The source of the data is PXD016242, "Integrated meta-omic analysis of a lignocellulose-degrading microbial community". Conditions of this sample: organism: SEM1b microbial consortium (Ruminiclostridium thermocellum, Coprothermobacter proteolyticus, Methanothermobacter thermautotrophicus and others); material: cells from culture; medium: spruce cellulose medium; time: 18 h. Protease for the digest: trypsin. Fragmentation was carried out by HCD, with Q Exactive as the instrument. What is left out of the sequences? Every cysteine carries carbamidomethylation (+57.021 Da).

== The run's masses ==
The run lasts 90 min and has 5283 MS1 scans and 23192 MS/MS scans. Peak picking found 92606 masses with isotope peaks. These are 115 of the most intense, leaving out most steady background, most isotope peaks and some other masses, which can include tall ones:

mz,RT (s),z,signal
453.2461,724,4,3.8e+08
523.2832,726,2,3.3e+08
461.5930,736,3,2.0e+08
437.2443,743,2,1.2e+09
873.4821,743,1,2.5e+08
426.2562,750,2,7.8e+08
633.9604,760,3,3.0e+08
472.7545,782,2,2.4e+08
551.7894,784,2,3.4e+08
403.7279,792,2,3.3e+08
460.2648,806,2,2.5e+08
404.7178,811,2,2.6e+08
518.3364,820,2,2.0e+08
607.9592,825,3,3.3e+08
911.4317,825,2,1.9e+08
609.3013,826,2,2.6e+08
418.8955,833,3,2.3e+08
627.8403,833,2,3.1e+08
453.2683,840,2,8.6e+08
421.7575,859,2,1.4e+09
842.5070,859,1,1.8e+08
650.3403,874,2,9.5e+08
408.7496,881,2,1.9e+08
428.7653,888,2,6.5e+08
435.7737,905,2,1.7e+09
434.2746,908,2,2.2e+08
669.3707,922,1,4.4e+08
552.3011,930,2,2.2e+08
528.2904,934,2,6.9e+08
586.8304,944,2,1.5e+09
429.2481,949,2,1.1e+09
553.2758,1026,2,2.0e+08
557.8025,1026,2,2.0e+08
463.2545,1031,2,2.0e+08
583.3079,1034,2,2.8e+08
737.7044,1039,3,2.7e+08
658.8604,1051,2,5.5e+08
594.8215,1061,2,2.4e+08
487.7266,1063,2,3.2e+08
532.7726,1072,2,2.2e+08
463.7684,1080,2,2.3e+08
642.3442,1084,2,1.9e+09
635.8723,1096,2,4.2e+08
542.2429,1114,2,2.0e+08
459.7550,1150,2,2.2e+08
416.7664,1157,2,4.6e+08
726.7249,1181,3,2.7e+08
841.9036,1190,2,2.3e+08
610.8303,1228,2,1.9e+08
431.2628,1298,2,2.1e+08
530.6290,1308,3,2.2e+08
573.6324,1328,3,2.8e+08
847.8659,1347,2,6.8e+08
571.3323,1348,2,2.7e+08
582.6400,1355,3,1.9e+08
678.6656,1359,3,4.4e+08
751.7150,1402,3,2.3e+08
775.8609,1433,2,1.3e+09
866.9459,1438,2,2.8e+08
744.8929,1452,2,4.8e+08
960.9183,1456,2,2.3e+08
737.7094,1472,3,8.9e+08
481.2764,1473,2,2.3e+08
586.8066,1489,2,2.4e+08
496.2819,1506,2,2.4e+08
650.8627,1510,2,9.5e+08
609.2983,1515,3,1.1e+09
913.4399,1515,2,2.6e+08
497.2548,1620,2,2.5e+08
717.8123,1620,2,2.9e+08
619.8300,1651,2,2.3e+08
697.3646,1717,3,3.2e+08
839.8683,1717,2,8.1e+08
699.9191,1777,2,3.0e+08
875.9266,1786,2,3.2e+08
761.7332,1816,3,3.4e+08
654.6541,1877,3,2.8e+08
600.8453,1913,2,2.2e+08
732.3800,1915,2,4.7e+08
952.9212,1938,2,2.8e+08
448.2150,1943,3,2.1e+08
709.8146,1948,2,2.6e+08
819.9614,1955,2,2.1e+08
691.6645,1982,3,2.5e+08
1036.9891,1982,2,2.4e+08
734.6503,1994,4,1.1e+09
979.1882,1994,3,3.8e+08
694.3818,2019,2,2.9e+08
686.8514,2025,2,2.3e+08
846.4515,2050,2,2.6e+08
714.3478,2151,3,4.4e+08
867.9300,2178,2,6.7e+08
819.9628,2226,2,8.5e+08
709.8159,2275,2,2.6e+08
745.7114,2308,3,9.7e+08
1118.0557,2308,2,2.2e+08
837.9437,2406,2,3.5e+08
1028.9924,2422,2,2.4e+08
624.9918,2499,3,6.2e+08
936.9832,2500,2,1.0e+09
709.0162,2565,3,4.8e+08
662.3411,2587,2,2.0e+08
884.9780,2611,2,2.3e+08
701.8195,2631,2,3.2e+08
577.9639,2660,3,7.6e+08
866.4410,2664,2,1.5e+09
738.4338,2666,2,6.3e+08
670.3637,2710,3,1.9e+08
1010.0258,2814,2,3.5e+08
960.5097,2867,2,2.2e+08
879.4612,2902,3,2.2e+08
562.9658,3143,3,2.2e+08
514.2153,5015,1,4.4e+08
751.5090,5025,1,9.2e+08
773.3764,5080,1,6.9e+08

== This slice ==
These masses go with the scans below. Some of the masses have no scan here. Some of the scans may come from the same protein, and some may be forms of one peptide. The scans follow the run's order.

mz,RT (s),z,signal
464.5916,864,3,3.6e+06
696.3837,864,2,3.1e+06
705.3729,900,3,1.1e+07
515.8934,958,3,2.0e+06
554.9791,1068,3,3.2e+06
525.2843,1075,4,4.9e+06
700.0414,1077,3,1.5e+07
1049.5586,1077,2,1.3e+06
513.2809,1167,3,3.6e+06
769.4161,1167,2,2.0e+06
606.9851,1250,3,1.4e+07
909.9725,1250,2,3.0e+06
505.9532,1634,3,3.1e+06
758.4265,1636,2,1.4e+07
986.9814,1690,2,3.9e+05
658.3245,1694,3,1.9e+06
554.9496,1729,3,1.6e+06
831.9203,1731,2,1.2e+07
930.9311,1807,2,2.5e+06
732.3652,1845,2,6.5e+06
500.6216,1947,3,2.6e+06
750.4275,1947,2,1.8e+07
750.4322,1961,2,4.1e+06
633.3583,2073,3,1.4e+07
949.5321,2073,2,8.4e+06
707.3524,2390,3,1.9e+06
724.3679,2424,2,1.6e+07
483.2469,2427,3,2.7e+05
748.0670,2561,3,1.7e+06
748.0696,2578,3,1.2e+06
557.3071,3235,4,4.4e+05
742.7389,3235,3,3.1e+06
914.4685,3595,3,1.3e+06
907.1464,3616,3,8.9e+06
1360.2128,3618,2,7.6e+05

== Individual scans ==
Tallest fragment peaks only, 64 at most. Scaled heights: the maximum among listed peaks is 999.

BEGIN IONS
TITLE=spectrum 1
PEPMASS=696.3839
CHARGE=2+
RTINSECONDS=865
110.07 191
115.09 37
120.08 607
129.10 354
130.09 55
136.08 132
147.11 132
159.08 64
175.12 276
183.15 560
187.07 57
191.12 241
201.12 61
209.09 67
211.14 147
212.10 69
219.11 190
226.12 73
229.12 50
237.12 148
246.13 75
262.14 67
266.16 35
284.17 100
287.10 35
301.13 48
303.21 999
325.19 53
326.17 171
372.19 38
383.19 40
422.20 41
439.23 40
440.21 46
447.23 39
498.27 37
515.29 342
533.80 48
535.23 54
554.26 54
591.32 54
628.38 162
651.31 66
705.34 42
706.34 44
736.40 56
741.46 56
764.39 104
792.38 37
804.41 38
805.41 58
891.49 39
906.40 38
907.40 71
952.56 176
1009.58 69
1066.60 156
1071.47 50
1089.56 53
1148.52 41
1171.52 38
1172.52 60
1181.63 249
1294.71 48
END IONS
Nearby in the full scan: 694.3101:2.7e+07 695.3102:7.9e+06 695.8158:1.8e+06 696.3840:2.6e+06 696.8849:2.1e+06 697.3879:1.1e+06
Sequence: PLDGGPNIIPDKR
ID confidence: 99%
Alternatives: none
Source protein: V-type ATP synthase beta chain (atpB, A3DHP1, Acetivibrio thermocellus)
Identified fragments:
ion	m/z
y1	175.12
a2	183.15
LD-CO internal	201.12
b2	211.14
PN internal	212.10
LD internal	229.12
y2	303.21
PNI internal	325.19
b3	326.17
b4	383.19
b5-H2O	422.20
b5	440.21
y4-NH3	498.27
y4	515.29
y10^2	533.80
y11^2	591.32
y5	628.38
b7	651.31
a8	736.40
y6	741.46
b8	764.39
y8	952.56
y9	1009.58
y10	1066.60
b11	1089.56
y11	1181.63
y12	1294.71

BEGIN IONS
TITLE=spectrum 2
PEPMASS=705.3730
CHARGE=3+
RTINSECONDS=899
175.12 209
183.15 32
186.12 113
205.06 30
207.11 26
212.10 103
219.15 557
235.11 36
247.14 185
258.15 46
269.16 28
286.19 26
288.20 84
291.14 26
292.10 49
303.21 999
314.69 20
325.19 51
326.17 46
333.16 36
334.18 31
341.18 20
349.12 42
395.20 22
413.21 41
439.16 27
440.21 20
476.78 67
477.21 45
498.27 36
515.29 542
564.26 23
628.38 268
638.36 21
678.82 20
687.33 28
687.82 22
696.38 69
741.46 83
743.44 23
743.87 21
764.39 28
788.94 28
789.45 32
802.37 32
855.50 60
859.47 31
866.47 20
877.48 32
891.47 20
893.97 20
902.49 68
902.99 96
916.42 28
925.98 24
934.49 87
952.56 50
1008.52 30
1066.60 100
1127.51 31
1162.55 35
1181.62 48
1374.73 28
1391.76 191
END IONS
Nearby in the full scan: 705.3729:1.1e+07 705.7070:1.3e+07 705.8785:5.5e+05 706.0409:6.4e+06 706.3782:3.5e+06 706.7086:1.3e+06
Relative to scan 1, this peptide measures about 722.34 Da heavier. The peaks in common include that scan's y1, y2, y4, y5, y6, y8, y10 and y11. Moved by the same mass: that scan's b5 to 1162.55 (b12 here).
Sequence: VFSGM[+15.9949]GKPLDGGPNIIPDKR
ID confidence: 99%
Alternatives: none
Source protein: V-type ATP synthase beta chain (atpB, A3DHP1, Acetivibrio thermocellus)
Identified fragments:
ion	m/z
y1	175.12
GK internal	186.12
GM[+15.9949] internal	205.06
FS-CO internal	207.11
PN internal	212.10
a2	219.15
FS internal	235.11
b2	247.14
y4^2	258.15
y2-NH3	286.19
SGM[+15.9949] internal	292.10
y2	303.21
y5^2	314.69
PNI internal	325.19
PLD internal	326.17
M[+15.9949]GK internal	333.16
b3	334.18
PDK internal	341.18
SGM[+15.9949]G internal	349.12
FSGM[+15.9949] internal	439.16
PLDGG internal	440.21
y8^2	476.78
y4-NH3	498.27
y4	515.29
y5	628.38
b14-NH3^2	678.82
b14^2	687.33
y13^2	696.38
y6	741.46
b15^2	743.87
y15^2	788.94
y15^2 M+1	789.45
y7	855.50
y18-CH4SO^2	902.49
y18-CH4SO^2 M+1	902.99
y18-NH3^2	925.98
y18^2	934.49
y8	952.56
y10	1066.60
b12	1162.55
y11	1181.62
y13-NH3	1374.73
y13	1391.76

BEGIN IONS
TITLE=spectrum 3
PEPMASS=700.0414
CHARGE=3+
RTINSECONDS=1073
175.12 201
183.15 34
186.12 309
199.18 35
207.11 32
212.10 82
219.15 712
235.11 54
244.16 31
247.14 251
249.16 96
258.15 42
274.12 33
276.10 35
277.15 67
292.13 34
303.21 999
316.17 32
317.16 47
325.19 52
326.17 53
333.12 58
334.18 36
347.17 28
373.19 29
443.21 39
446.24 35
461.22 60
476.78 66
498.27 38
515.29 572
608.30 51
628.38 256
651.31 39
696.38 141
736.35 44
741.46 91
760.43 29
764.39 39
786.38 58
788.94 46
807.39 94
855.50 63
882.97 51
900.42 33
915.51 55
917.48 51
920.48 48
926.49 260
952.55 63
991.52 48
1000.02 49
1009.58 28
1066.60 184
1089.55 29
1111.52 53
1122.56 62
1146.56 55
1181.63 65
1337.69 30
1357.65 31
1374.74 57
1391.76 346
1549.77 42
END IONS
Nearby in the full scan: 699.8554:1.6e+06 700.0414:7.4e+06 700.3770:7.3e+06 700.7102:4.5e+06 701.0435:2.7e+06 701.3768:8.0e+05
Against scan 2, the neutral mass is about 15.99 Da lighter. Shared peaks include that scan's y7, y8, y8^2, y10, y11, y13, y13^2 and y15^2. Shifted by that mass, divided by the ion's charge: scan 2's b12 to 1146.56, y18^2 to 926.49.
Sequence: VFSGMGKPLDGGPNIIPDKR
ID confidence: 99%
Alternatives: none
Source protein: V-type ATP synthase beta chain (atpB, A3DHP1, Acetivibrio thermocellus)
Identified fragments:
ion	m/z
y1	175.12
GK internal	186.12
FS-CO internal	207.11
PN internal	212.10
a2	219.15
FS internal	235.11
b2	247.14
y4^2	258.15
FSG-H2O internal	274.12
SGM internal	276.10
FSG internal	292.13
y2	303.21
b3-H2O	316.17
MGK internal	317.16
PNI internal	325.19
PLD internal	326.17
SGMG internal	333.12
b3	334.18
b4-H2O	373.19
y8^2	476.78
y4-NH3	498.27
y4	515.29
y5	628.38
y13^2	696.38
y6	741.46
y14^2	760.43
y15^2	788.94
y7	855.50
y17^2	882.97
b9	917.48
y18^2	926.49
y8	952.55
y19-NH3^2	991.52
y19^2	1000.02
y9	1009.58
y10	1066.60
b12	1146.56
y11	1181.63
b14	1357.65
y13-NH3	1374.74
y13	1391.76

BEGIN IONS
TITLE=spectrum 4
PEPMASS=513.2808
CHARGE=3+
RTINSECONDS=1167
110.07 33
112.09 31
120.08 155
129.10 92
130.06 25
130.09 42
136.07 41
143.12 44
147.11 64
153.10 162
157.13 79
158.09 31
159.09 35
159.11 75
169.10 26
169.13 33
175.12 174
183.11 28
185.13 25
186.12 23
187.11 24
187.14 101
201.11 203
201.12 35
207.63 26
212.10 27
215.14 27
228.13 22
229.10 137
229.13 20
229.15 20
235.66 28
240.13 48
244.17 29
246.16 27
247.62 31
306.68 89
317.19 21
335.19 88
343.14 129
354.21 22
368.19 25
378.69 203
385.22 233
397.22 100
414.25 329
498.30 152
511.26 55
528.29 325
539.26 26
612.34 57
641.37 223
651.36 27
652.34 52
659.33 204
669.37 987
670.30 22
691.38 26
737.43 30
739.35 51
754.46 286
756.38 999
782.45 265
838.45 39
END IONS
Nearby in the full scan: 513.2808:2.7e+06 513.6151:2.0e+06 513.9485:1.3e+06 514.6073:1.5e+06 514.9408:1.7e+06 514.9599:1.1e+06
Sequence: RLDINGLPMNPAAR
ID confidence: 99%
Alternatives: none
Source protein: V-type ATP synthase beta chain (atpB, A3DHP1, Acetivibrio thermocellus)
Identified fragments:
ion	m/z
imm. R-NH3	112.09
y1-NH3	158.09
PA internal	169.10
y1	175.12
PM-CO internal	201.11
y4^2	207.63
NP internal	212.10
IN internal	228.13
PM internal	229.10
y2-NH3	229.13
PAA internal	240.13
y2	246.16
b5^2	306.68
y3	317.19
b6^2	335.19
PMN internal	343.14
b3-NH3	368.19
y7^2	378.69
b3	385.22
y4-NH3	397.22
y4	414.25
b4	498.30
y5-NH3	511.26
y5	528.29
b5	612.34
a6	641.37
b6-H2O	651.36
b6-NH3	652.34
y6	659.33
b6	669.37
y7-NH3	739.35
a7	754.46
y7	756.38
b7	782.45

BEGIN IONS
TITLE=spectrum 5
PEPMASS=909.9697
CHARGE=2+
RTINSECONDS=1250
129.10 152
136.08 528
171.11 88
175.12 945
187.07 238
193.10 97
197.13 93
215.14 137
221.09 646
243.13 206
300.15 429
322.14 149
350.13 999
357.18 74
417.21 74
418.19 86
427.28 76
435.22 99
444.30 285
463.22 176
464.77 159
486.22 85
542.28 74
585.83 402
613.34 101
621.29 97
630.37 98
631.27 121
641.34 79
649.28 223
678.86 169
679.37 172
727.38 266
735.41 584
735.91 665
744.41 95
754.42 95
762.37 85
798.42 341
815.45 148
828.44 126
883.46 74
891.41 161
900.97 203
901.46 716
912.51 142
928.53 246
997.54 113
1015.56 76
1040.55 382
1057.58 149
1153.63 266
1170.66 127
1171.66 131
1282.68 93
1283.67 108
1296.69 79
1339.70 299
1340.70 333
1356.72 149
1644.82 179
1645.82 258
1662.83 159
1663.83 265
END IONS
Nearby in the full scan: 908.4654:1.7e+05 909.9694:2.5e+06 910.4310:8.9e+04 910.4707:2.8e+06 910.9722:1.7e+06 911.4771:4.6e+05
Sequence: YGELGEIELANGEIRR
ID confidence: 99%
Alternatives: none
Source protein: V-type ATP synthase beta chain (atpB, A3DHP1, Acetivibrio thermocellus)
Identified fragments:
ion	m/z
imm. Y	136.08
LG internal	171.11
y1	175.12
GE internal	187.07
a2	193.10
EL-CO internal	215.14
b2	221.09
EL internal	243.13
GEL internal	300.15
a3	322.14
b3	350.13
GELG internal	357.18
y3-NH3	427.28
a4	435.22
y3	444.30
b4	463.22
y8^2	464.77
y10^2	585.83
y5-NH3	613.34
a6	621.29
y5	630.37
b6-H2O	631.27
y11-H2O^2	641.34
b6	649.28
y12^2	678.86
y12^2 M+1	679.37
y6-NH3	727.38
y13^2	735.41
y13^2 M+1	735.91
y6	744.41
b7	762.37
y7-NH3	798.42
y7	815.45
y15^2	828.44
b8	891.41
parent-H2O^2	900.97
parent-NH3^2	901.46
y8	928.53
y9-NH3	1040.55
y9	1057.58
y10-NH3	1153.63
y10	1170.66
y10 M+1	1171.66
y11-NH3	1282.68
y11-NH3 M+1	1283.67
y12-NH3	1339.70
y12-NH3 M+1	1340.70
y12	1356.72
b15	1644.82
b15 M+1	1645.82

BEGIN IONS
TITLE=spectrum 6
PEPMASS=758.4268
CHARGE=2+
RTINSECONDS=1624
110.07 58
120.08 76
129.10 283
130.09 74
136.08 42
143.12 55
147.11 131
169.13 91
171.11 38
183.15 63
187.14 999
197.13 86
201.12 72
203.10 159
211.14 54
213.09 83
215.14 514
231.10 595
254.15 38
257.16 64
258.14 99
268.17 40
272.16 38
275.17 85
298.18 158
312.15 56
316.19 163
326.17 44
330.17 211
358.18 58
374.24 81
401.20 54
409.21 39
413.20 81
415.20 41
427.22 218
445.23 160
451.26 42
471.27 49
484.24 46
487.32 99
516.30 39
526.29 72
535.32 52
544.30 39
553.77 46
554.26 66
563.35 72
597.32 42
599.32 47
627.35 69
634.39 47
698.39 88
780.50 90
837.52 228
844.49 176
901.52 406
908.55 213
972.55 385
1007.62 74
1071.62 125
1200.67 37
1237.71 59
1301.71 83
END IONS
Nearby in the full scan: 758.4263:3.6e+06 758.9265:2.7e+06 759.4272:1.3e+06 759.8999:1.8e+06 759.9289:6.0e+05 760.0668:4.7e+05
Sequence: TITEVAGPLM[+15.9949]LVQK
ID confidence: 99%
Alternatives: none
Source protein: V-type ATP synthase beta chain (atpB, A3DHP1, Acetivibrio thermocellus)
Identified fragments:
ion	m/z
y1-H2O	129.10
y1-NH3	130.09
VA-CO internal	143.12
y1	147.11
VA internal	171.11
PL-CO internal	183.15
a2	187.14
b2-H2O	197.13
TE-CO internal	203.10
PL internal	211.14
TE-H2O internal	213.09
b2	215.14
TE internal	231.10
y2-H2O	257.16
y2-NH3	258.14
GPL internal	268.17
y2	275.17
b3-H2O	298.18
TEV-H2O internal	312.15
b3	316.19
TEV internal	330.17
PLM[+15.9949] internal	358.18
y3	374.24
TEVA internal	401.20
GPLM[+15.9949] internal	415.20
b4-H2O	427.22
b4	445.23
y8^2	451.26
PLM[+15.9949]L internal	471.27
y4	487.32
a5	516.30
b5-H2O	526.29
b5	544.30
b6-H2O	597.32
PLM[+15.9949]LVQ internal	698.39
y7-CH4SO	780.50
y8-CH4SO	837.52
y7	844.49
y8	901.52
y9-CH4SO	908.55
y9	972.55
y10-CH4SO	1007.62
y10	1071.62
y11	1200.67
y12-CH4SO	1237.71
y12	1301.71

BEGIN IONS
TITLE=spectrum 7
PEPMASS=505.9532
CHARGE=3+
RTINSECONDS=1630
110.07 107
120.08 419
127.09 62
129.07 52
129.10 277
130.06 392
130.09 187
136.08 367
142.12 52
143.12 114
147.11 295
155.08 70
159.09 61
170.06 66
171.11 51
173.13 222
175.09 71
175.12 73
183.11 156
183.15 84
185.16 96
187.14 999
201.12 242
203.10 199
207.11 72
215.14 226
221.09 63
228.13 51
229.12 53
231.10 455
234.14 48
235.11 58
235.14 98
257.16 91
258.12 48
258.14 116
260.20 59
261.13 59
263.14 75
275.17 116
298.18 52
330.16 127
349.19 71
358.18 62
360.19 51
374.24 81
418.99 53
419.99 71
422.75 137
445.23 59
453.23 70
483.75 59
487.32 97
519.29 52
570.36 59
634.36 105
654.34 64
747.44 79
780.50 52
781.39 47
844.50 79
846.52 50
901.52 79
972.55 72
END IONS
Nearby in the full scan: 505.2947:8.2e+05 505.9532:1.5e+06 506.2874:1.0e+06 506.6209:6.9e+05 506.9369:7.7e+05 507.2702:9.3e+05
The same neutral mass as scan 6, at another charge and at about the same time. Shared peaks include scan 6's b4, y1, y2, y3, y4, y7, y8 and y9.
Sequence: TITEVAGPLM[+15.9949]LVQK
ID confidence: 99%
Alternatives: none
Source protein: V-type ATP synthase beta chain (atpB, A3DHP1, Acetivibrio thermocellus)
Identified fragments:
ion	m/z
y1-H2O	129.10
y1-NH3	130.09
y1	147.11
a2	187.14
b2	215.14
VAG internal	228.13
y2-H2O	257.16
y2-NH3	258.14
y2	275.17
b3-H2O	298.18
TEV internal	330.16
PLM[+15.9949] internal	358.18
M[+15.9949]LV internal	360.19
y3	374.24
y7^2	422.75
b4	445.23
y4	487.32
y5-CH4SO	570.36
y5	634.36
b7-H2O	654.34
y6	747.44
y7-CH4SO	780.50
y7	844.50
y8	901.52
y9	972.55

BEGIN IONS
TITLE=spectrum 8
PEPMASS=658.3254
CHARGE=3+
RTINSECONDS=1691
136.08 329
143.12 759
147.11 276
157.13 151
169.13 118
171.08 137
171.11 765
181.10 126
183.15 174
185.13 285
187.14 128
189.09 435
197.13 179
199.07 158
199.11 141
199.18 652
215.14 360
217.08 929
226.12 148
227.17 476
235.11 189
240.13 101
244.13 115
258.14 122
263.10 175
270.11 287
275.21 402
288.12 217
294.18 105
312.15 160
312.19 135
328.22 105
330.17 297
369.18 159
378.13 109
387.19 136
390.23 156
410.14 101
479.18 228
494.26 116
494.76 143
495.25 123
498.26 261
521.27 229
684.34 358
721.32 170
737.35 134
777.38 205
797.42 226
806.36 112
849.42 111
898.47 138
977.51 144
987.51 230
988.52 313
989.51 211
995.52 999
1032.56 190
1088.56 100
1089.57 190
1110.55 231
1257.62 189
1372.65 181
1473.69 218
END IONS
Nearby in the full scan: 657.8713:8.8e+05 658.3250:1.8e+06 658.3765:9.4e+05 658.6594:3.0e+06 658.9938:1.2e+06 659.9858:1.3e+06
Sequence: VASEITDFDPTLYMDKK
ID confidence: 99%
Alternatives: none
Source protein: 3-oxoacyl-[acyl-carrier-protein] synthase 2 (fabF, L7VRH8, Thermoclostridium stercorarium)
Identified fragments:
ion	m/z
imm. Y	136.08
a2	143.12
y1	147.11
b2	171.11
PT-H2O internal	181.10
IT-CO internal	187.14
SE-CO internal	189.09
IT-H2O internal	197.13
SE-H2O internal	199.07
PT internal	199.11
IT internal	215.14
SE internal	217.08
DF-CO internal	235.11
b3-H2O	240.13
DK internal	244.13
b3	258.14
DF internal	263.10
ASE-H2O internal	270.11
y2	275.21
ASE internal	288.12
PTL-H2O internal	294.18
SEI-H2O internal	312.15
PTL internal	312.19
SEI internal	330.17
b4-H2O	369.18
DFD internal	378.13
b4	387.19
y3	390.23
YMD internal	410.14
TDFD internal	479.18
y8^2	498.26
y4	521.27
y5	684.34
PTLYMD internal	721.32
y12^2	737.35
y6	797.42
y7	898.47
y8-H2O	977.51
y8	995.52
y9	1110.55
y10	1257.62
y11	1372.65
y12	1473.69

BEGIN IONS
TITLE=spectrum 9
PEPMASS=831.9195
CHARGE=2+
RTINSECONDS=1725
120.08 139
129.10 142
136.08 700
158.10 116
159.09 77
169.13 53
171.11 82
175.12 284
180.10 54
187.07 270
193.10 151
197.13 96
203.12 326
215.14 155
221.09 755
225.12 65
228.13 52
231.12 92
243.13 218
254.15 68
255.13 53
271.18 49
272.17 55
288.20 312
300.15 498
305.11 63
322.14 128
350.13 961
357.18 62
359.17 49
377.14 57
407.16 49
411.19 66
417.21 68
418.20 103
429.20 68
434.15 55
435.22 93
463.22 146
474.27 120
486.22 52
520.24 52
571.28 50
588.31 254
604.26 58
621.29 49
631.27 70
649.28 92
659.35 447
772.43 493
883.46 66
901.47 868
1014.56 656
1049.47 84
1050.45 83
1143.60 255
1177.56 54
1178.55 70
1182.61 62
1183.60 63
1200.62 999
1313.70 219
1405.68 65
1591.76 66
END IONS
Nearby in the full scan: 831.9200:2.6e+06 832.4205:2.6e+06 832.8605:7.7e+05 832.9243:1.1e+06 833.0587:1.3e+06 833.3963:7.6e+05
Compared with scan 5, the neutral mass is about 156.10 Da lighter. The peaks in common include that scan's b2, b3, b4, b6 and y1. Moved by the same mass: that scan's y3 to 288.20 (y2 here), y5 to 474.27 (y4 here), y6 to 588.31 (y5 here), y7 to 659.35 (y6 here), y8 to 772.43 (y7 here).
Sequence: YGELGEIELANGEIR
ID confidence: 99%
Alternatives: none
Source protein: V-type ATP synthase beta chain (atpB, A3DHP1, Acetivibrio thermocellus)
Identified fragments:
ion	m/z
imm. Y	136.08
LG internal	171.11
y1	175.12
GE internal	187.07
a2	193.10
EL-CO internal	215.14
b2	221.09
EL-H2O internal	225.12
EL internal	243.13
y2-NH3	271.18
y2	288.20
GEL internal	300.15
a3	322.14
b3	350.13
GELG internal	357.18
ELGE internal	429.20
a4	435.22
b4	463.22
y4	474.27
b5	520.24
y5-NH3	571.28
y5	588.31
a6	621.29
b6-H2O	631.27
b6	649.28
y6	659.35
y7	772.43
y8-H2O	883.46
y8	901.47
y9	1014.56
y10	1143.60
y11-H2O	1182.61
y11-NH3	1183.60
y11	1200.62
y12	1313.70

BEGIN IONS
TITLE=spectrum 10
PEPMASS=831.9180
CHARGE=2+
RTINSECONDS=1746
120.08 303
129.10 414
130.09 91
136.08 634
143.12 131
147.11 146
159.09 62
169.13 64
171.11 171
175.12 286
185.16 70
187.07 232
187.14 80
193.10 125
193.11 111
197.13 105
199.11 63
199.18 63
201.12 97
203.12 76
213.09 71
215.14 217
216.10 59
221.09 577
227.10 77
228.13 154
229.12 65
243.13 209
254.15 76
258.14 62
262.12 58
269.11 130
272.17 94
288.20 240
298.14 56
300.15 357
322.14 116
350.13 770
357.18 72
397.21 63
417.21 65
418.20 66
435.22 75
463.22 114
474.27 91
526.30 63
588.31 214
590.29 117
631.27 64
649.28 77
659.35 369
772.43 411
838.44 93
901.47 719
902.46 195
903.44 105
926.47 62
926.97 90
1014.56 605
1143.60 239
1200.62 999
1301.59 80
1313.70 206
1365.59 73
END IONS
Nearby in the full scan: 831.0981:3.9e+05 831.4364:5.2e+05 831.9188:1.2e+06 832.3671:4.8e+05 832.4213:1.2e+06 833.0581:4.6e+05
Same precursor as scan 9 and at about the same time. Shared peaks include scan 9's y5, y6, y7, y8, y9, y10, y11 and y12.
Sequence: YGELGEIELANGEIR
ID confidence: 99%
Alternatives: none
Source protein: V-type ATP synthase beta chain (atpB, A3DHP1, Acetivibrio thermocellus)
Identified fragments:
ion	m/z
imm. Y	136.08
LG-CO internal	143.12
LG internal	171.11
y1	175.12
GE internal	187.07
a2	193.10
EL-CO internal	215.14
b2	221.09
EL internal	243.13
y2	288.20
GEL internal	300.15
a3	322.14
b3	350.13
GELG internal	357.18
a4	435.22
b4	463.22
y4	474.27
y5	588.31
b6-H2O	631.27
b6	649.28
y6	659.35
y7	772.43
y8	901.47
y9	1014.56
y10	1143.60
y11	1200.62
y12	1313.70

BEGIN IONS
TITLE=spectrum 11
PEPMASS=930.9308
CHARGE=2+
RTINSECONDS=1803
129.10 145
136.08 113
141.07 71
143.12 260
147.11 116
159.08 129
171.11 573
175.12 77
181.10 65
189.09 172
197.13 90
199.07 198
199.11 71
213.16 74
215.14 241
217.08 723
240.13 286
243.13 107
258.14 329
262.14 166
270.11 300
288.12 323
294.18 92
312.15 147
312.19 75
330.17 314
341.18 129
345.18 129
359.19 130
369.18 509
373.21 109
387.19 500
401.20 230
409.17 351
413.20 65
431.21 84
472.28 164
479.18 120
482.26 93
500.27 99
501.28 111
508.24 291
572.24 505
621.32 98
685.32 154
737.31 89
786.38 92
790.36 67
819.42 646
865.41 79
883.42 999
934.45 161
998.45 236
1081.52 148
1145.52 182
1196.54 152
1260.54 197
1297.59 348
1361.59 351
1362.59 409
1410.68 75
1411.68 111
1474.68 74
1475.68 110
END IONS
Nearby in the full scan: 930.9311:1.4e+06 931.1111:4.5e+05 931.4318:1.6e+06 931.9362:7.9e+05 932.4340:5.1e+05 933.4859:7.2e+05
Relative to scan 8, this peptide measures about 112.11 Da lighter. Shared peaks include that scan's b2, b3, b4 and y1. Shifted by that mass: that scan's y4 to 409.17 (y3 here), y5 to 572.24 (y4 here), y6 to 685.32 (y5 here), y8 to 883.42 (y7 here), y9 to 998.45 (y8 here).
Sequence: VASEITDFDPTLYM[+15.9949]DK
ID confidence: 99%
Alternatives: none
Source protein: 3-oxoacyl-[acyl-carrier-protein] synthase 2 (fabF, L7VRH8, Thermoclostridium stercorarium)
Identified fragments:
ion	m/z
y1-H2O	129.10
imm. Y	136.08
AS-H2O internal	141.07
a2	143.12
y1	147.11
AS internal	159.08
b2	171.11
PT-H2O internal	181.10
SE-CO internal	189.09
IT-H2O internal	197.13
SE-H2O internal	199.07
PT internal	199.11
IT internal	215.14
SE internal	217.08
b3-H2O	240.13
EI internal	243.13
b3	258.14
y2	262.14
ASE-H2O internal	270.11
ASE internal	288.12
PTL-H2O internal	294.18
SEI-H2O internal	312.15
PTL internal	312.19
SEI internal	330.17
y3-CH4SO	345.18
a4	359.19
b4-H2O	369.18
b4	387.19
ASEI internal	401.20
y3	409.17
SEIT internal	431.21
a5	472.28
TDFD internal	479.18
b5-H2O	482.26
b5	500.27
y4-CH4SO	508.24
y4	572.24
y5-CH4SO	621.32
y5	685.32
PTLYM[+15.9949]D internal	737.31
y7-CH4SO	819.42
y7-H2O	865.41
y7	883.42
y8-CH4SO	934.45
y8	998.45
y9-CH4SO	1081.52
y9	1145.52
y10-CH4SO	1196.54
y10	1260.54
y11-CH4SO	1297.59
y11	1361.59
y11 M+1	1362.59
y12-CH4SO	1410.68
y12-CH4SO M+1	1411.68
y12	1474.68
y12 M+1	1475.68

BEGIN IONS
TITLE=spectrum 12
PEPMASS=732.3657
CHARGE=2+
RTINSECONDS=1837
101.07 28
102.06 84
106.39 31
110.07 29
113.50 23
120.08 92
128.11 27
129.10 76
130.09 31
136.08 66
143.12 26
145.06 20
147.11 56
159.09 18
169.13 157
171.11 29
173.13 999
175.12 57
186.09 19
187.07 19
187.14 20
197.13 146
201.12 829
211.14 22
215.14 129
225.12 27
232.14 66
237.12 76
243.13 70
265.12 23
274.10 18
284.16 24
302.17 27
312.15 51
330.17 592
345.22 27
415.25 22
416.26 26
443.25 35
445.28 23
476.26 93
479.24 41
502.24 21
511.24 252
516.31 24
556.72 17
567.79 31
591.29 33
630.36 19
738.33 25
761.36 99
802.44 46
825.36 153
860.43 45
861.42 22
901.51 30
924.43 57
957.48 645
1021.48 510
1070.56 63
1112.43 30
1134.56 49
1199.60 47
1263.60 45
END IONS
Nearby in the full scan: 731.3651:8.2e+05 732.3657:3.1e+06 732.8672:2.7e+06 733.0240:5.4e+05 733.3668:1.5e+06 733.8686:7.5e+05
Sequence: SIELPVSM[+15.9949]DMLGR
ID confidence: 99%
Alternatives: none
Source protein: V-type ATP synthase beta chain (atpB, A3DHP1, Acetivibrio thermocellus)
Identified fragments:
ion	m/z
imm. E	102.06
LG-CO internal	143.12
PV-CO internal	169.13
LG internal	171.11
a2	173.13
y1	175.12
PV internal	197.13
b2	201.12
LP internal	211.14
IE-CO internal	215.14
IE-H2O internal	225.12
y2	232.14
IE internal	243.13
PVS internal	284.16
a3	302.17
b3-H2O	312.15
b3	330.17
y3	345.22
a4	415.25
b4	443.25
y4	476.26
y9-CH4SO^2	479.24
y9-H2O^2	502.24
y9^2	511.24
y10^2	567.79
y5	591.29
y6	738.33
y7-CH4SO	761.36
y7	825.36
y8-CH4SO	860.43
y8	924.43
y9-CH4SO	957.48
y9	1021.48
y10-CH4SO	1070.56
y10	1134.56
y11-CH4SO	1199.60
y11	1263.60

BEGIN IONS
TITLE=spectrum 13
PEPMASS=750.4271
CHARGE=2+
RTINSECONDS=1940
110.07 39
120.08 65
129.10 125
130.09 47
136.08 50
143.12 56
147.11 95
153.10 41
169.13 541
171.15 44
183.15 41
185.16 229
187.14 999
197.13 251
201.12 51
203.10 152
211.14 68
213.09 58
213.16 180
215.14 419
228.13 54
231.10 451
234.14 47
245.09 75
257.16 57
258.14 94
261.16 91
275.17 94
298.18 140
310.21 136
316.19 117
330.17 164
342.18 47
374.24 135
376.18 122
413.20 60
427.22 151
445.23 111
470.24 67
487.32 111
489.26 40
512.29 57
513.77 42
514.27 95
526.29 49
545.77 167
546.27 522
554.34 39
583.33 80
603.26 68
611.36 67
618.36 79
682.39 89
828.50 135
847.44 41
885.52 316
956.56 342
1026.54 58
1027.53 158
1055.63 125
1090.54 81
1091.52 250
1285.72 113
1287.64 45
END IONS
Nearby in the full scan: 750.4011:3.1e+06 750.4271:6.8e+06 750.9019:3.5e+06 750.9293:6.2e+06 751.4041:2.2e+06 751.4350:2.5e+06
Compared with scan 7, the neutral mass is about 16.00 Da lighter. Recurring here: that scan's b2, b4, y1, y2, y3 and y4. Moved by the same mass: scan 7's y5 to 618.36, y7 to 828.50, y8 to 885.52, y9 to 956.56.
Sequence: TITEVAGPLMLVQK
ID confidence: 99%
Alternatives: none
Source protein: V-type ATP synthase beta chain (atpB, A3DHP1, Acetivibrio thermocellus)
Identified fragments:
ion	m/z
y1-H2O	129.10
y1-NH3	130.09
y1	147.11
PL-CO internal	183.15
LV-CO internal	185.16
a2	187.14
b2-H2O	197.13
TE-CO internal	203.10
PL internal	211.14
TE-H2O internal	213.09
LV internal	213.16
b2	215.14
VQ internal	228.13
TE internal	231.10
y2-H2O	257.16
y2-NH3	258.14
y2	275.17
b3-H2O	298.18
b3	316.19
TEV internal	330.17
PLM internal	342.18
y3	374.24
b4-H2O	427.22
b4	445.23
y4	487.32
b5-H2O	526.29
PLMLV internal	554.34
y5	618.36
PLMLVQ internal	682.39
y7	828.50
y8	885.52
y9	956.56
y10	1055.63
y12	1285.72

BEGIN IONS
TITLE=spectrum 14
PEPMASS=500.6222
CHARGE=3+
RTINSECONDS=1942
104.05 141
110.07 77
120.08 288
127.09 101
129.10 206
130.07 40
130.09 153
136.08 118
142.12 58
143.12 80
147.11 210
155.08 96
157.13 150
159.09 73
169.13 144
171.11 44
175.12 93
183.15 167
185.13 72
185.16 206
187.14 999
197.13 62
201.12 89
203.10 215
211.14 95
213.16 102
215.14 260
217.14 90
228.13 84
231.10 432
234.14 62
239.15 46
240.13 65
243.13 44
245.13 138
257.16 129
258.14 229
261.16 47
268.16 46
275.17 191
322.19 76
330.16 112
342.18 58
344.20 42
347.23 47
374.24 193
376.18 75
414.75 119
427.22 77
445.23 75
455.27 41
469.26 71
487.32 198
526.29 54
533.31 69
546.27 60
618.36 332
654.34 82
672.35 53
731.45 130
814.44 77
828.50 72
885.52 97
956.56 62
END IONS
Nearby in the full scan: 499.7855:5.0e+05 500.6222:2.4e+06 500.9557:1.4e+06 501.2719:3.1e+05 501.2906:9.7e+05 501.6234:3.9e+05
Same neutral mass as scan 13, in a different charge state and at about the same time. The peaks in common include scan 13's y1, y2, y3, y4, y5, y7, y8 and y9.
Sequence: TITEVAGPLMLVQK
ID confidence: 99%
Alternatives: none
Source protein: V-type ATP synthase beta chain (atpB, A3DHP1, Acetivibrio thermocellus)
Identified fragments:
ion	m/z
imm. M	104.05
GP-CO internal	127.09
y1-H2O	129.10
y1-NH3	130.09
VA-CO internal	143.12
y1	147.11
GP internal	155.08
VA internal	171.11
PL-CO internal	183.15
LV-CO internal	185.16
a2	187.14
b2-H2O	197.13
TE-CO internal	203.10
PL internal	211.14
LV internal	213.16
b2	215.14
LM-CO internal	217.14
VQ internal	228.13
TE internal	231.10
LM internal	245.13
y2-H2O	257.16
y2-NH3	258.14
GPL internal	268.16
y2	275.17
TEV internal	330.16
PLM internal	342.18
MLV internal	344.20
y3	374.24
y7^2	414.75
b4-H2O	427.22
b4	445.23
PLML internal	455.27
y4	487.32
b5-H2O	526.29
y5	618.36
b7-H2O	654.34
b7	672.35
y6	731.45
y7	828.50
y8	885.52
y9	956.56

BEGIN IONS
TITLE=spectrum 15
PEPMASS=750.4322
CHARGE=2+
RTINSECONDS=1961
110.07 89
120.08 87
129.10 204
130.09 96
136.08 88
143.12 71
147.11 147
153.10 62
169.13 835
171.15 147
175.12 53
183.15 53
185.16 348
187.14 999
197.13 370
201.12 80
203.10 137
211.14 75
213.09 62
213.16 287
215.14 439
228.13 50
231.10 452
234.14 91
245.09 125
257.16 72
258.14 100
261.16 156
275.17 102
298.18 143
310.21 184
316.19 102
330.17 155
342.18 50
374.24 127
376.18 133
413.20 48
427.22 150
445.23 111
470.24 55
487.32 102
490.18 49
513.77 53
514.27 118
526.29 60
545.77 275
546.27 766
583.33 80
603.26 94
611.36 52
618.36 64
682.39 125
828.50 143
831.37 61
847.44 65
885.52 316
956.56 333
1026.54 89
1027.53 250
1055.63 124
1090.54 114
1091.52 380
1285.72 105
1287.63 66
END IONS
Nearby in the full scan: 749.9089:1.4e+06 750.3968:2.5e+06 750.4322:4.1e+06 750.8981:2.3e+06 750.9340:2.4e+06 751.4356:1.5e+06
Same neutral mass as scan 14, in a different charge state and at about the same time. Recurring here: scan 14's y1, y2, y3, y4, y5, y7, y8 and y9.
Sequence: TITEVAGPLMLVQK
ID confidence: 99%
Alternatives: none
Source protein: V-type ATP synthase beta chain (atpB, A3DHP1, Acetivibrio thermocellus)
Identified fragments:
ion	m/z
y1-H2O	129.10
y1-NH3	130.09
y1	147.11
a2	187.14
b2-H2O	197.13
b2	215.14
VAG internal	228.13
y2-H2O	257.16
y2-NH3	258.14
y2	275.17
b3-H2O	298.18
b3	316.19
TEV internal	330.17
PLM internal	342.18
y3	374.24
b4-H2O	427.22
b4	445.23
y4	487.32
b5-H2O	526.29
y5	618.36
PLMLVQ internal	682.39
y7	828.50
y8	885.52
y9	956.56
y10	1055.63
y12	1285.72

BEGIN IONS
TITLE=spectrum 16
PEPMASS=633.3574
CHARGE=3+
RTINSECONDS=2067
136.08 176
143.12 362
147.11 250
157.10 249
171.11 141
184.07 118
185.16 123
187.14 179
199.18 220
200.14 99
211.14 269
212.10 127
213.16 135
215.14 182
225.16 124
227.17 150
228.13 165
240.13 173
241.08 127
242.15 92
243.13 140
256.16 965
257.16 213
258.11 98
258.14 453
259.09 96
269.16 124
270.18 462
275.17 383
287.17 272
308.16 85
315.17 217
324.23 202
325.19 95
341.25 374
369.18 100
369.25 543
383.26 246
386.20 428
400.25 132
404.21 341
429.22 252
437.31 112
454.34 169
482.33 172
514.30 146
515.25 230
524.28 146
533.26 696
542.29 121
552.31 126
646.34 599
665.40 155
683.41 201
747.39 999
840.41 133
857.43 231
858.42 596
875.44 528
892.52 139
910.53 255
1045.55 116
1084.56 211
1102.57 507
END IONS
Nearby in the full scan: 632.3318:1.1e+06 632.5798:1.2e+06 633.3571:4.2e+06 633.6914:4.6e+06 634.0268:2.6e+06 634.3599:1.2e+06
Sequence: VGVIIGSGIGGIQTLEEQK
ID confidence: 99%
Alternatives: none
Source protein: 3-oxoacyl-[acyl-carrier-protein] synthase 2 (fabF, L7VRH8, Thermoclostridium stercorarium)
Identified fragments:
ion	m/z
IG-CO internal	143.12
y1	147.11
b2	157.10
IG internal	171.11
VI-CO internal	185.16
TL-CO internal	187.14
II-CO internal	199.18
VI internal	213.16
TL internal	215.14
II internal	227.17
GIG internal	228.13
EE-H2O internal	241.08
IQ internal	242.15
LE internal	243.13
b3	256.16
y2-H2O	257.16
EQ internal	258.11
y2-NH3	258.14
EE internal	259.09
GVI internal	270.18
y2	275.17
IGSG internal	315.17
a4	341.25
b4	369.25
GVII internal	383.26
y3-H2O	386.20
y3	404.21
y7-H2O^2	429.22
a5	454.34
b5	482.33
y4-H2O	515.25
y4	533.26
y5	646.34
b8-H2O	665.40
b8	683.41
y6	747.39
y7-H2O	857.43
y7-NH3	858.42
y7	875.44
b11-H2O	892.52
b11	910.53
y9	1045.55
y10-H2O	1084.56
y10	1102.57

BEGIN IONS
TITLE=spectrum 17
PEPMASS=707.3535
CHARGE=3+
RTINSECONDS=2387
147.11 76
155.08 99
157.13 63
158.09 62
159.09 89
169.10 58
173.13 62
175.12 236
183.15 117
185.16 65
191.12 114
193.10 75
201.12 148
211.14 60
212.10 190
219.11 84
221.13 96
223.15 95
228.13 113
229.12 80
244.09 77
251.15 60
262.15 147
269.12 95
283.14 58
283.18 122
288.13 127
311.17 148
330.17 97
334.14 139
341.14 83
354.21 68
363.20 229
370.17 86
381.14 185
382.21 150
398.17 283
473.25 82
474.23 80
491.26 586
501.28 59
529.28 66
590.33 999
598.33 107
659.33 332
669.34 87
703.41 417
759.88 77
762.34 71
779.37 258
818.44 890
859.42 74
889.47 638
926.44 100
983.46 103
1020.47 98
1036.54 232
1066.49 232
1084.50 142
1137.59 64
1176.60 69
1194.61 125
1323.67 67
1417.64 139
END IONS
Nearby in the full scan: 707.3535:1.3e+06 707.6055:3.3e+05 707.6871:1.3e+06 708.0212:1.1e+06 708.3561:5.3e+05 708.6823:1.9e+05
Sequence: GPNEPGGVAFGTFADIVQTSR
ID confidence: 99%
Alternatives: none
Source protein: Methyl-coenzyme M reductase subunit alpha (mcrA, A0A842YMT9, Methanothermobacter thermautotrophicus)
Identified fragments:
ion	m/z
b2	155.08
y1-NH3	158.09
y1	175.12
AF-CO internal	191.12
DI-CO internal	201.12
PN internal	212.10
AF internal	219.11
VQ internal	228.13
DI internal	229.12
NE internal	244.09
y2	262.15
b3	269.12
PGGV internal	311.17
FAD internal	334.14
PNE internal	341.14
y3	363.20
a4	370.17
b4-NH3	381.14
PGGVA internal	382.21
b4	398.17
y4-H2O	473.25
y4-NH3	474.23
y4	491.26
PGGVAF internal	529.28
y5	590.33
y6	703.41
b9-NH3	762.34
b9	779.37
y7	818.44
y8	889.47
b10	926.44
b11	983.46
y9	1036.54
b12-H2O	1066.49
b12	1084.50
y10	1137.59
y11-H2O	1176.60
y11	1194.61
y12-H2O	1323.67
b15	1417.64

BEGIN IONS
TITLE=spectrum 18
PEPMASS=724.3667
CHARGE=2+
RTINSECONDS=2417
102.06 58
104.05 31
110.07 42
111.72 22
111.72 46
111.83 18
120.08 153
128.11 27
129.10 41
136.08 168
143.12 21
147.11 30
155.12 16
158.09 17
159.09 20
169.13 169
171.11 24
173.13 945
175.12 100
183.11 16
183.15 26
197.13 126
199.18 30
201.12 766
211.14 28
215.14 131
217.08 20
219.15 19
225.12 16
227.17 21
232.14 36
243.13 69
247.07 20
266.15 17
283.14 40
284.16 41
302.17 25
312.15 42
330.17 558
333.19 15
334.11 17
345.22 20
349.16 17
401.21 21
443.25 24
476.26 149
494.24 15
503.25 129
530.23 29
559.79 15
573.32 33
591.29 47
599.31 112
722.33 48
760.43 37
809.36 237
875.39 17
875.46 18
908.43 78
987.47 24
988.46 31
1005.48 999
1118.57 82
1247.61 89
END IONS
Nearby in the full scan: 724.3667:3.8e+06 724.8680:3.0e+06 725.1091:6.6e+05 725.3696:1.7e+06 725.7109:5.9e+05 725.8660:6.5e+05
Relative to scan 12, the neutral mass is about 16.00 Da lighter. Shared peaks include scan 12's b2, b3, b4, y1, y2, y3, y4 and y5. Moved by the same mass, divided by the ion's charge: that scan's y6 to 722.33, y7 to 809.36, y8 to 908.43, y9 to 1005.48, y9^2 to 503.25.
Sequence: SIELPVSMDMLGR
ID confidence: 99%
Alternatives: none
Source protein: V-type ATP synthase beta chain (atpB, A3DHP1, Acetivibrio thermocellus)
Identified fragments:
ion	m/z
imm. E	102.06
imm. M	104.05
LG-CO internal	143.12
y1-NH3	158.09
PV-CO internal	169.13
LG internal	171.11
a2	173.13
y1	175.12
b2-H2O	183.11
LP-CO internal	183.15
PV internal	197.13
b2	201.12
LP internal	211.14
IE-CO internal	215.14
IE-H2O internal	225.12
y2	232.14
IE internal	243.13
MD internal	247.07
PVS-H2O internal	266.15
PVS internal	284.16
a3	302.17
b3-H2O	312.15
b3	330.17
SMD internal	334.11
y3	345.22
b4	443.25
y4	476.26
y9-H2O^2	494.24
y9^2	503.25
PVSMD internal	530.23
y10^2	559.79
y5	591.29
y6	722.33
y7	809.36
y8	908.43
y9-H2O	987.47
y9-NH3	988.46
y9	1005.48
y10	1118.57
y11	1247.61

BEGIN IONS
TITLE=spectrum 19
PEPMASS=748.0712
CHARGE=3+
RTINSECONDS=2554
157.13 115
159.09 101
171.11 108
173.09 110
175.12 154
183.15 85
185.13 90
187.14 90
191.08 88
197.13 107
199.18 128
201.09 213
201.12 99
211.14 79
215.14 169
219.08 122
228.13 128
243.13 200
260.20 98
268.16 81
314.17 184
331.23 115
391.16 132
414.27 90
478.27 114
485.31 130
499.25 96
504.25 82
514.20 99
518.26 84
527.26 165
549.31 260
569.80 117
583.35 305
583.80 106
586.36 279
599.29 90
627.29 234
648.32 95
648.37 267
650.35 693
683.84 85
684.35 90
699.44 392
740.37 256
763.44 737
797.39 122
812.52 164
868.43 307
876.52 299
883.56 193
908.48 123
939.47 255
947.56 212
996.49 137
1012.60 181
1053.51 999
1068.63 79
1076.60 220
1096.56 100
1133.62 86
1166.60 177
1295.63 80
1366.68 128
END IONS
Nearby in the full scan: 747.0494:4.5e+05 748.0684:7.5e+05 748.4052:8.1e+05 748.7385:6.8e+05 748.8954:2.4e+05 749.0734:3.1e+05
Sequence: SMTGHLLGAAGGIEAIITAM[+15.9949]ALK
ID confidence: 99%
Alternatives: none
Source protein: 3-oxoacyl-[acyl-carrier-protein] synthase 2 (fabF, L7VRH8, Thermoclostridium stercorarium)
Identified fragments:
ion	m/z
AI-CO internal	157.13
LG internal	171.11
TA internal	173.09
AI internal	185.13
IT-CO internal	187.14
a2	191.08
IT-H2O internal	197.13
EA internal	201.09
IT internal	215.14
b2	219.08
GGI internal	228.13
IE internal	243.13
y2	260.20
IEA internal	314.17
y3	331.23
TAM[+15.9949]A internal	391.16
y4-CH4SO	414.27
y4	478.27
y5-CH4SO	485.31
b5	514.20
b12-H2O^2	518.26
b12^2	527.26
y5	549.31
b13^2	583.80
y6-CH4SO	586.36
a6	599.29
b6	627.29
b14^2	648.32
y6	650.35
b15^2	683.84
b15^2 M+1	684.35
y7-CH4SO	699.44
b7	740.37
y7	763.44
b8	797.39
y8-CH4SO	812.52
b9	868.43
y8	876.52
y9-CH4SO	883.56
b10	939.47
y9	947.56
b11	996.49
y10-CH4SO	1012.60
b12	1053.51
y10	1076.60
b13	1166.60
b14	1295.63
b15	1366.68

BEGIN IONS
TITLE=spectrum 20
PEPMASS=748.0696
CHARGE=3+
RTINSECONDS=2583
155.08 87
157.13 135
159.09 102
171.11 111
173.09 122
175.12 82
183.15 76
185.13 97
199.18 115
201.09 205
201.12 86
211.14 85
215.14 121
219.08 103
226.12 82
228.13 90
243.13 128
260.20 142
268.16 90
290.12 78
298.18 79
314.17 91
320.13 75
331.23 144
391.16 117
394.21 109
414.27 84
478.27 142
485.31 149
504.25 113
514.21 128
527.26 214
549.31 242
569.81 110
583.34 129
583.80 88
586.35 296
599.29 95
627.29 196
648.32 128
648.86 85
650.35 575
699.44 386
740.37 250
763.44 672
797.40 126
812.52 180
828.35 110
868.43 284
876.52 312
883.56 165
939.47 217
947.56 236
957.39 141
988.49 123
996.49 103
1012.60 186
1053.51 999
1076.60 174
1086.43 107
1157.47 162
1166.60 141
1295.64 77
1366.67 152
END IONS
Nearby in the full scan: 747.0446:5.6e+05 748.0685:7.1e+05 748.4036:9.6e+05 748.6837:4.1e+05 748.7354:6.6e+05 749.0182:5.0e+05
The same precursor as scan 19 and at about the same time. The peaks in common include scan 19's y3, y4, y5, y6, y7, y8, y9 and y10.
Sequence: SMTGHLLGAAGGIEAIITAM[+15.9949]ALK
ID confidence: 99%
Alternatives: none
Source protein: 3-oxoacyl-[acyl-carrier-protein] synthase 2 (fabF, L7VRH8, Thermoclostridium stercorarium)
Identified fragments:
ion	m/z
TA-H2O internal	155.08
AI-CO internal	157.13
LG internal	171.11
TA internal	173.09
AI internal	185.13
EA internal	201.09
IT internal	215.14
b2	219.08
GGI internal	228.13
IE internal	243.13
y2	260.20
MTG internal	290.12
IEA internal	314.17
b3	320.13
y3	331.23
TAM[+15.9949]A internal	391.16
y4-CH4SO	414.27
y4	478.27
y5-CH4SO	485.31
b5	514.21
b12^2	527.26
y5	549.31
b13^2	583.80
y6-CH4SO	586.35
a6	599.29
b6	627.29
y6	650.35
y7-CH4SO	699.44
b7	740.37
y7	763.44
b8	797.40
y8-CH4SO	812.52
b9	868.43
y8	876.52
y9-CH4SO	883.56
b10	939.47
y9	947.56
b11	996.49
y10-CH4SO	1012.60
b12	1053.51
y10	1076.60
b13	1166.60
b14	1295.64
b15	1366.67

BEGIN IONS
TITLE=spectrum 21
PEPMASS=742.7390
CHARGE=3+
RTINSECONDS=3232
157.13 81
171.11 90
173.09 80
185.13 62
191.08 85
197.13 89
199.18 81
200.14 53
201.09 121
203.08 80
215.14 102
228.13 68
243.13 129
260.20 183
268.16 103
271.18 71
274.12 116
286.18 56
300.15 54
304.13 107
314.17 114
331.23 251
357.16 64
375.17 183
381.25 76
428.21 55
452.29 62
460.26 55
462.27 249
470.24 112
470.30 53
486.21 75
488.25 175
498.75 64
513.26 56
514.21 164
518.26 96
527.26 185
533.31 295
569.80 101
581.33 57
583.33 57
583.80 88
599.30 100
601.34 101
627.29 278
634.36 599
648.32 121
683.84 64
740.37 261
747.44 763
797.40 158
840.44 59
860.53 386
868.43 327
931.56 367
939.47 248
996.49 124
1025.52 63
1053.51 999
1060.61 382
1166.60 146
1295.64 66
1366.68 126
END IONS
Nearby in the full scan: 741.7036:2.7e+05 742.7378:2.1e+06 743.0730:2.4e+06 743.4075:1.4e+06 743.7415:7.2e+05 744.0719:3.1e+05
Against scan 20, this peptide measures about 15.99 Da lighter. The peaks in common include that scan's b12, b12^2, b13, b13^2, b14, b15, y2 and y3. Moved by the same mass: scan 20's y4 to 462.27, y5 to 533.31, y6 to 634.36, y7 to 747.44, y8 to 860.53.
Sequence: SMTGHLLGAAGGIEAIITAMALK
ID confidence: 99%
Alternatives: none
Source protein: 3-oxoacyl-[acyl-carrier-protein] synthase 2 (fabF, L7VRH8, Thermoclostridium stercorarium)
Identified fragments:
ion	m/z
AI-CO internal	157.13
LG internal	171.11
TA internal	173.09
AI internal	185.13
a2	191.08
IT-H2O internal	197.13
EA internal	201.09
AM internal	203.08
IT internal	215.14
GGI internal	228.13
IE internal	243.13
y2	260.20
ITA-H2O internal	268.16
AMA internal	274.12
ITA internal	286.18
GIE internal	300.15
TAM internal	304.13
IEA internal	314.17
y3	331.23
TAMA internal	375.17
y4	462.27
b10^2	470.24
a5	486.21
b11^2	498.75
b5	514.21
b12-H2O^2	518.26
b12^2	527.26
y5	533.31
b13^2	583.80
a6	599.30
b6	627.29
y6	634.36
b14^2	648.32
b15^2	683.84
b7	740.37
y7	747.44
b8	797.40
a9	840.44
y8	860.53
b9	868.43
y9	931.56
b10	939.47
b11	996.49
a12	1025.52
b12	1053.51
y10	1060.61
b13	1166.60
b14	1295.64
b15	1366.68

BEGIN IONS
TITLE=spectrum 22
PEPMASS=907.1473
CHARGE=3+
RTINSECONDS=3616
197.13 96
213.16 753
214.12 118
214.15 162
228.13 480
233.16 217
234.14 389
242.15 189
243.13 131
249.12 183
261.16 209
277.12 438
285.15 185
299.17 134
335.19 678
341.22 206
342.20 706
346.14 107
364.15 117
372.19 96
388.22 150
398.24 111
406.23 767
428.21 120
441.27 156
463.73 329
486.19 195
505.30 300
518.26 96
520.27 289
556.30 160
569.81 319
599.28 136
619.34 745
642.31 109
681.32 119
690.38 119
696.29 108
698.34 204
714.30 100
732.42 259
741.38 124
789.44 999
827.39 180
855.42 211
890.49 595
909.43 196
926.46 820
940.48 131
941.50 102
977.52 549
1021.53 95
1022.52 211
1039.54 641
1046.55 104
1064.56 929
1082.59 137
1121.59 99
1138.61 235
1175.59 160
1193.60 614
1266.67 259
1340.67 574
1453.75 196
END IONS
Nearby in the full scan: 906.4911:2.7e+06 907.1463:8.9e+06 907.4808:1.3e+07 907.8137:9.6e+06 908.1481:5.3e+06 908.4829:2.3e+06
Sequence: VLEVDGQNALVQLFESSTGINVATSK
ID confidence: 99%
Alternatives: none
Source protein: V-type ATP synthase beta chain (atpB, A3DHP1, Acetivibrio thermocellus)
Identified fragments:
ion	m/z
b2	213.16
NV internal	214.12
QL-CO internal	214.15
VQ internal	228.13
LF-CO internal	233.16
y2	234.14
QL internal	242.15
LE internal	243.13
FE-CO internal	249.12
LF internal	261.16
FE internal	277.12
GIN internal	285.15
NAL internal	299.17
y3	335.19
LVQ internal	341.22
b3	342.20
FES-H2O internal	346.14
FES internal	364.15
y4-H2O	388.22
NALV internal	398.24
y4	406.23
b4	441.27
y5	505.30
QLFE internal	518.26
b5	556.30
y6	619.34
y7	732.42
b7	741.38
y8	789.44
b8	855.42
y9	890.49
b9-NH3	909.43
b9	926.46
y10	977.52
b10-H2O	1021.53
b10-NH3	1022.52
b10	1039.54
y11-H2O	1046.55
y11	1064.56
b11-NH3	1121.59
b11	1138.61
y12-H2O	1175.59
y12	1193.60
b12	1266.67
y13	1340.67
y14	1453.75

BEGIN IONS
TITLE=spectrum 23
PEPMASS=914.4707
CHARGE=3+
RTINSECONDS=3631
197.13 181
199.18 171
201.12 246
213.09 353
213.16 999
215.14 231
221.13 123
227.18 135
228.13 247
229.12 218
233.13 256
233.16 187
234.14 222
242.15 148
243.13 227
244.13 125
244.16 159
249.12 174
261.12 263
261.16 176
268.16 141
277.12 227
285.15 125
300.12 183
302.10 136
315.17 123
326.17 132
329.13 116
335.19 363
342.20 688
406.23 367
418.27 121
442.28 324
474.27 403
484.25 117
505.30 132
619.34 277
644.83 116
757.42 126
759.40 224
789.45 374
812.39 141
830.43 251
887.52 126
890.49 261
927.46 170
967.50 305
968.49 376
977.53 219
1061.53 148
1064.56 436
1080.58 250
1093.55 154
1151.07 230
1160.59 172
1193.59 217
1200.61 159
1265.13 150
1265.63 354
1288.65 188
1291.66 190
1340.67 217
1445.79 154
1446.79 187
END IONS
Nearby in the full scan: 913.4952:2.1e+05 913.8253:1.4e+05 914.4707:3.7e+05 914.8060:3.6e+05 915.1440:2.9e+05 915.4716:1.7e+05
Sequence: none found

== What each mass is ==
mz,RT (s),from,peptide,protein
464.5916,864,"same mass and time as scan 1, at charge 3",PLDGGPNIIPDKR,atpB
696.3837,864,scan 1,PLDGGPNIIPDKR,atpB
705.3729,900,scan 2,VFSGM[+15.9949]GKPLDGGPNIIPDKR,atpB
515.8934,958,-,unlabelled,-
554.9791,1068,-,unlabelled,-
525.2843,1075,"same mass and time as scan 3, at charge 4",VFSGMGKPLDGGPNIIPDKR,atpB
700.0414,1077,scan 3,VFSGMGKPLDGGPNIIPDKR,atpB
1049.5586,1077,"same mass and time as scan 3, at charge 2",VFSGMGKPLDGGPNIIPDKR,atpB
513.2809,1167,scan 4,RLDINGLPMNPAAR,atpB
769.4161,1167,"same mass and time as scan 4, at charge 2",RLDINGLPMNPAAR,atpB
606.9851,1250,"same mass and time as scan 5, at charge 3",YGELGEIELANGEIRR,atpB
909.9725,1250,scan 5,YGELGEIELANGEIRR,atpB
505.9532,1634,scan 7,TITEVAGPLM[+15.9949]LVQK,atpB
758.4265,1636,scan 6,TITEVAGPLM[+15.9949]LVQK,atpB
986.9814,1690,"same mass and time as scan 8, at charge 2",VASEITDFDPTLYMDKK,fabF
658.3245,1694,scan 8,VASEITDFDPTLYMDKK,fabF
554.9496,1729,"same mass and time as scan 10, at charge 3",YGELGEIELANGEIR,atpB
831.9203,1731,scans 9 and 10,YGELGEIELANGEIR,atpB
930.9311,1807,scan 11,VASEITDFDPTLYM[+15.9949]DK,fabF
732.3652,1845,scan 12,SIELPVSM[+15.9949]DMLGR,atpB
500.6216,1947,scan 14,TITEVAGPLMLVQK,atpB
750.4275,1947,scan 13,TITEVAGPLMLVQK,atpB
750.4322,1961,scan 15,TITEVAGPLMLVQK,atpB
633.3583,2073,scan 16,VGVIIGSGIGGIQTLEEQK,fabF
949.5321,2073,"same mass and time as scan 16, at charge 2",VGVIIGSGIGGIQTLEEQK,fabF
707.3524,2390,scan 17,GPNEPGGVAFGTFADIVQTSR,mcrA
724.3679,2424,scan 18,SIELPVSMDMLGR,atpB
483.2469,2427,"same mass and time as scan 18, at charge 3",SIELPVSMDMLGR,atpB
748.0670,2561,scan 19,SMTGHLLGAAGGIEAIITAM[+15.9949]ALK,fabF
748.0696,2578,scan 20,SMTGHLLGAAGGIEAIITAM[+15.9949]ALK,fabF
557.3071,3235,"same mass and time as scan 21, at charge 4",SMTGHLLGAAGGIEAIITAMALK,fabF
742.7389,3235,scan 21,SMTGHLLGAAGGIEAIITAMALK,fabF
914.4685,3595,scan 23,unlabelled,-
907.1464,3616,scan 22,VLEVDGQNALVQLFESSTGINVATSK,atpB
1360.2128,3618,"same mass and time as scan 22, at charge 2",VLEVDGQNALVQLFESSTGINVATSK,atpB

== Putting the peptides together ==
- Scans 1, 2, 3, 4, 5, 6, 7, 9, 10, 12, 13, 14, 15, 18 and 22: 8 peptides of V-type ATP synthase beta chain (atpB, A3DHP1, Acetivibrio thermocellus). These scans cover residues 7-20, 26-41, 44-69 and 76-121 of its 460 residues.
- Scans 8, 11, 16, 19, 20 and 21: 4 peptides of 3-oxoacyl-[acyl-carrier-protein] synthase 2 (fabF, L7VRH8, Thermoclostridium stercorarium). These scans cover residues 49-65, 100-118 and 335-357 of its 411 residues.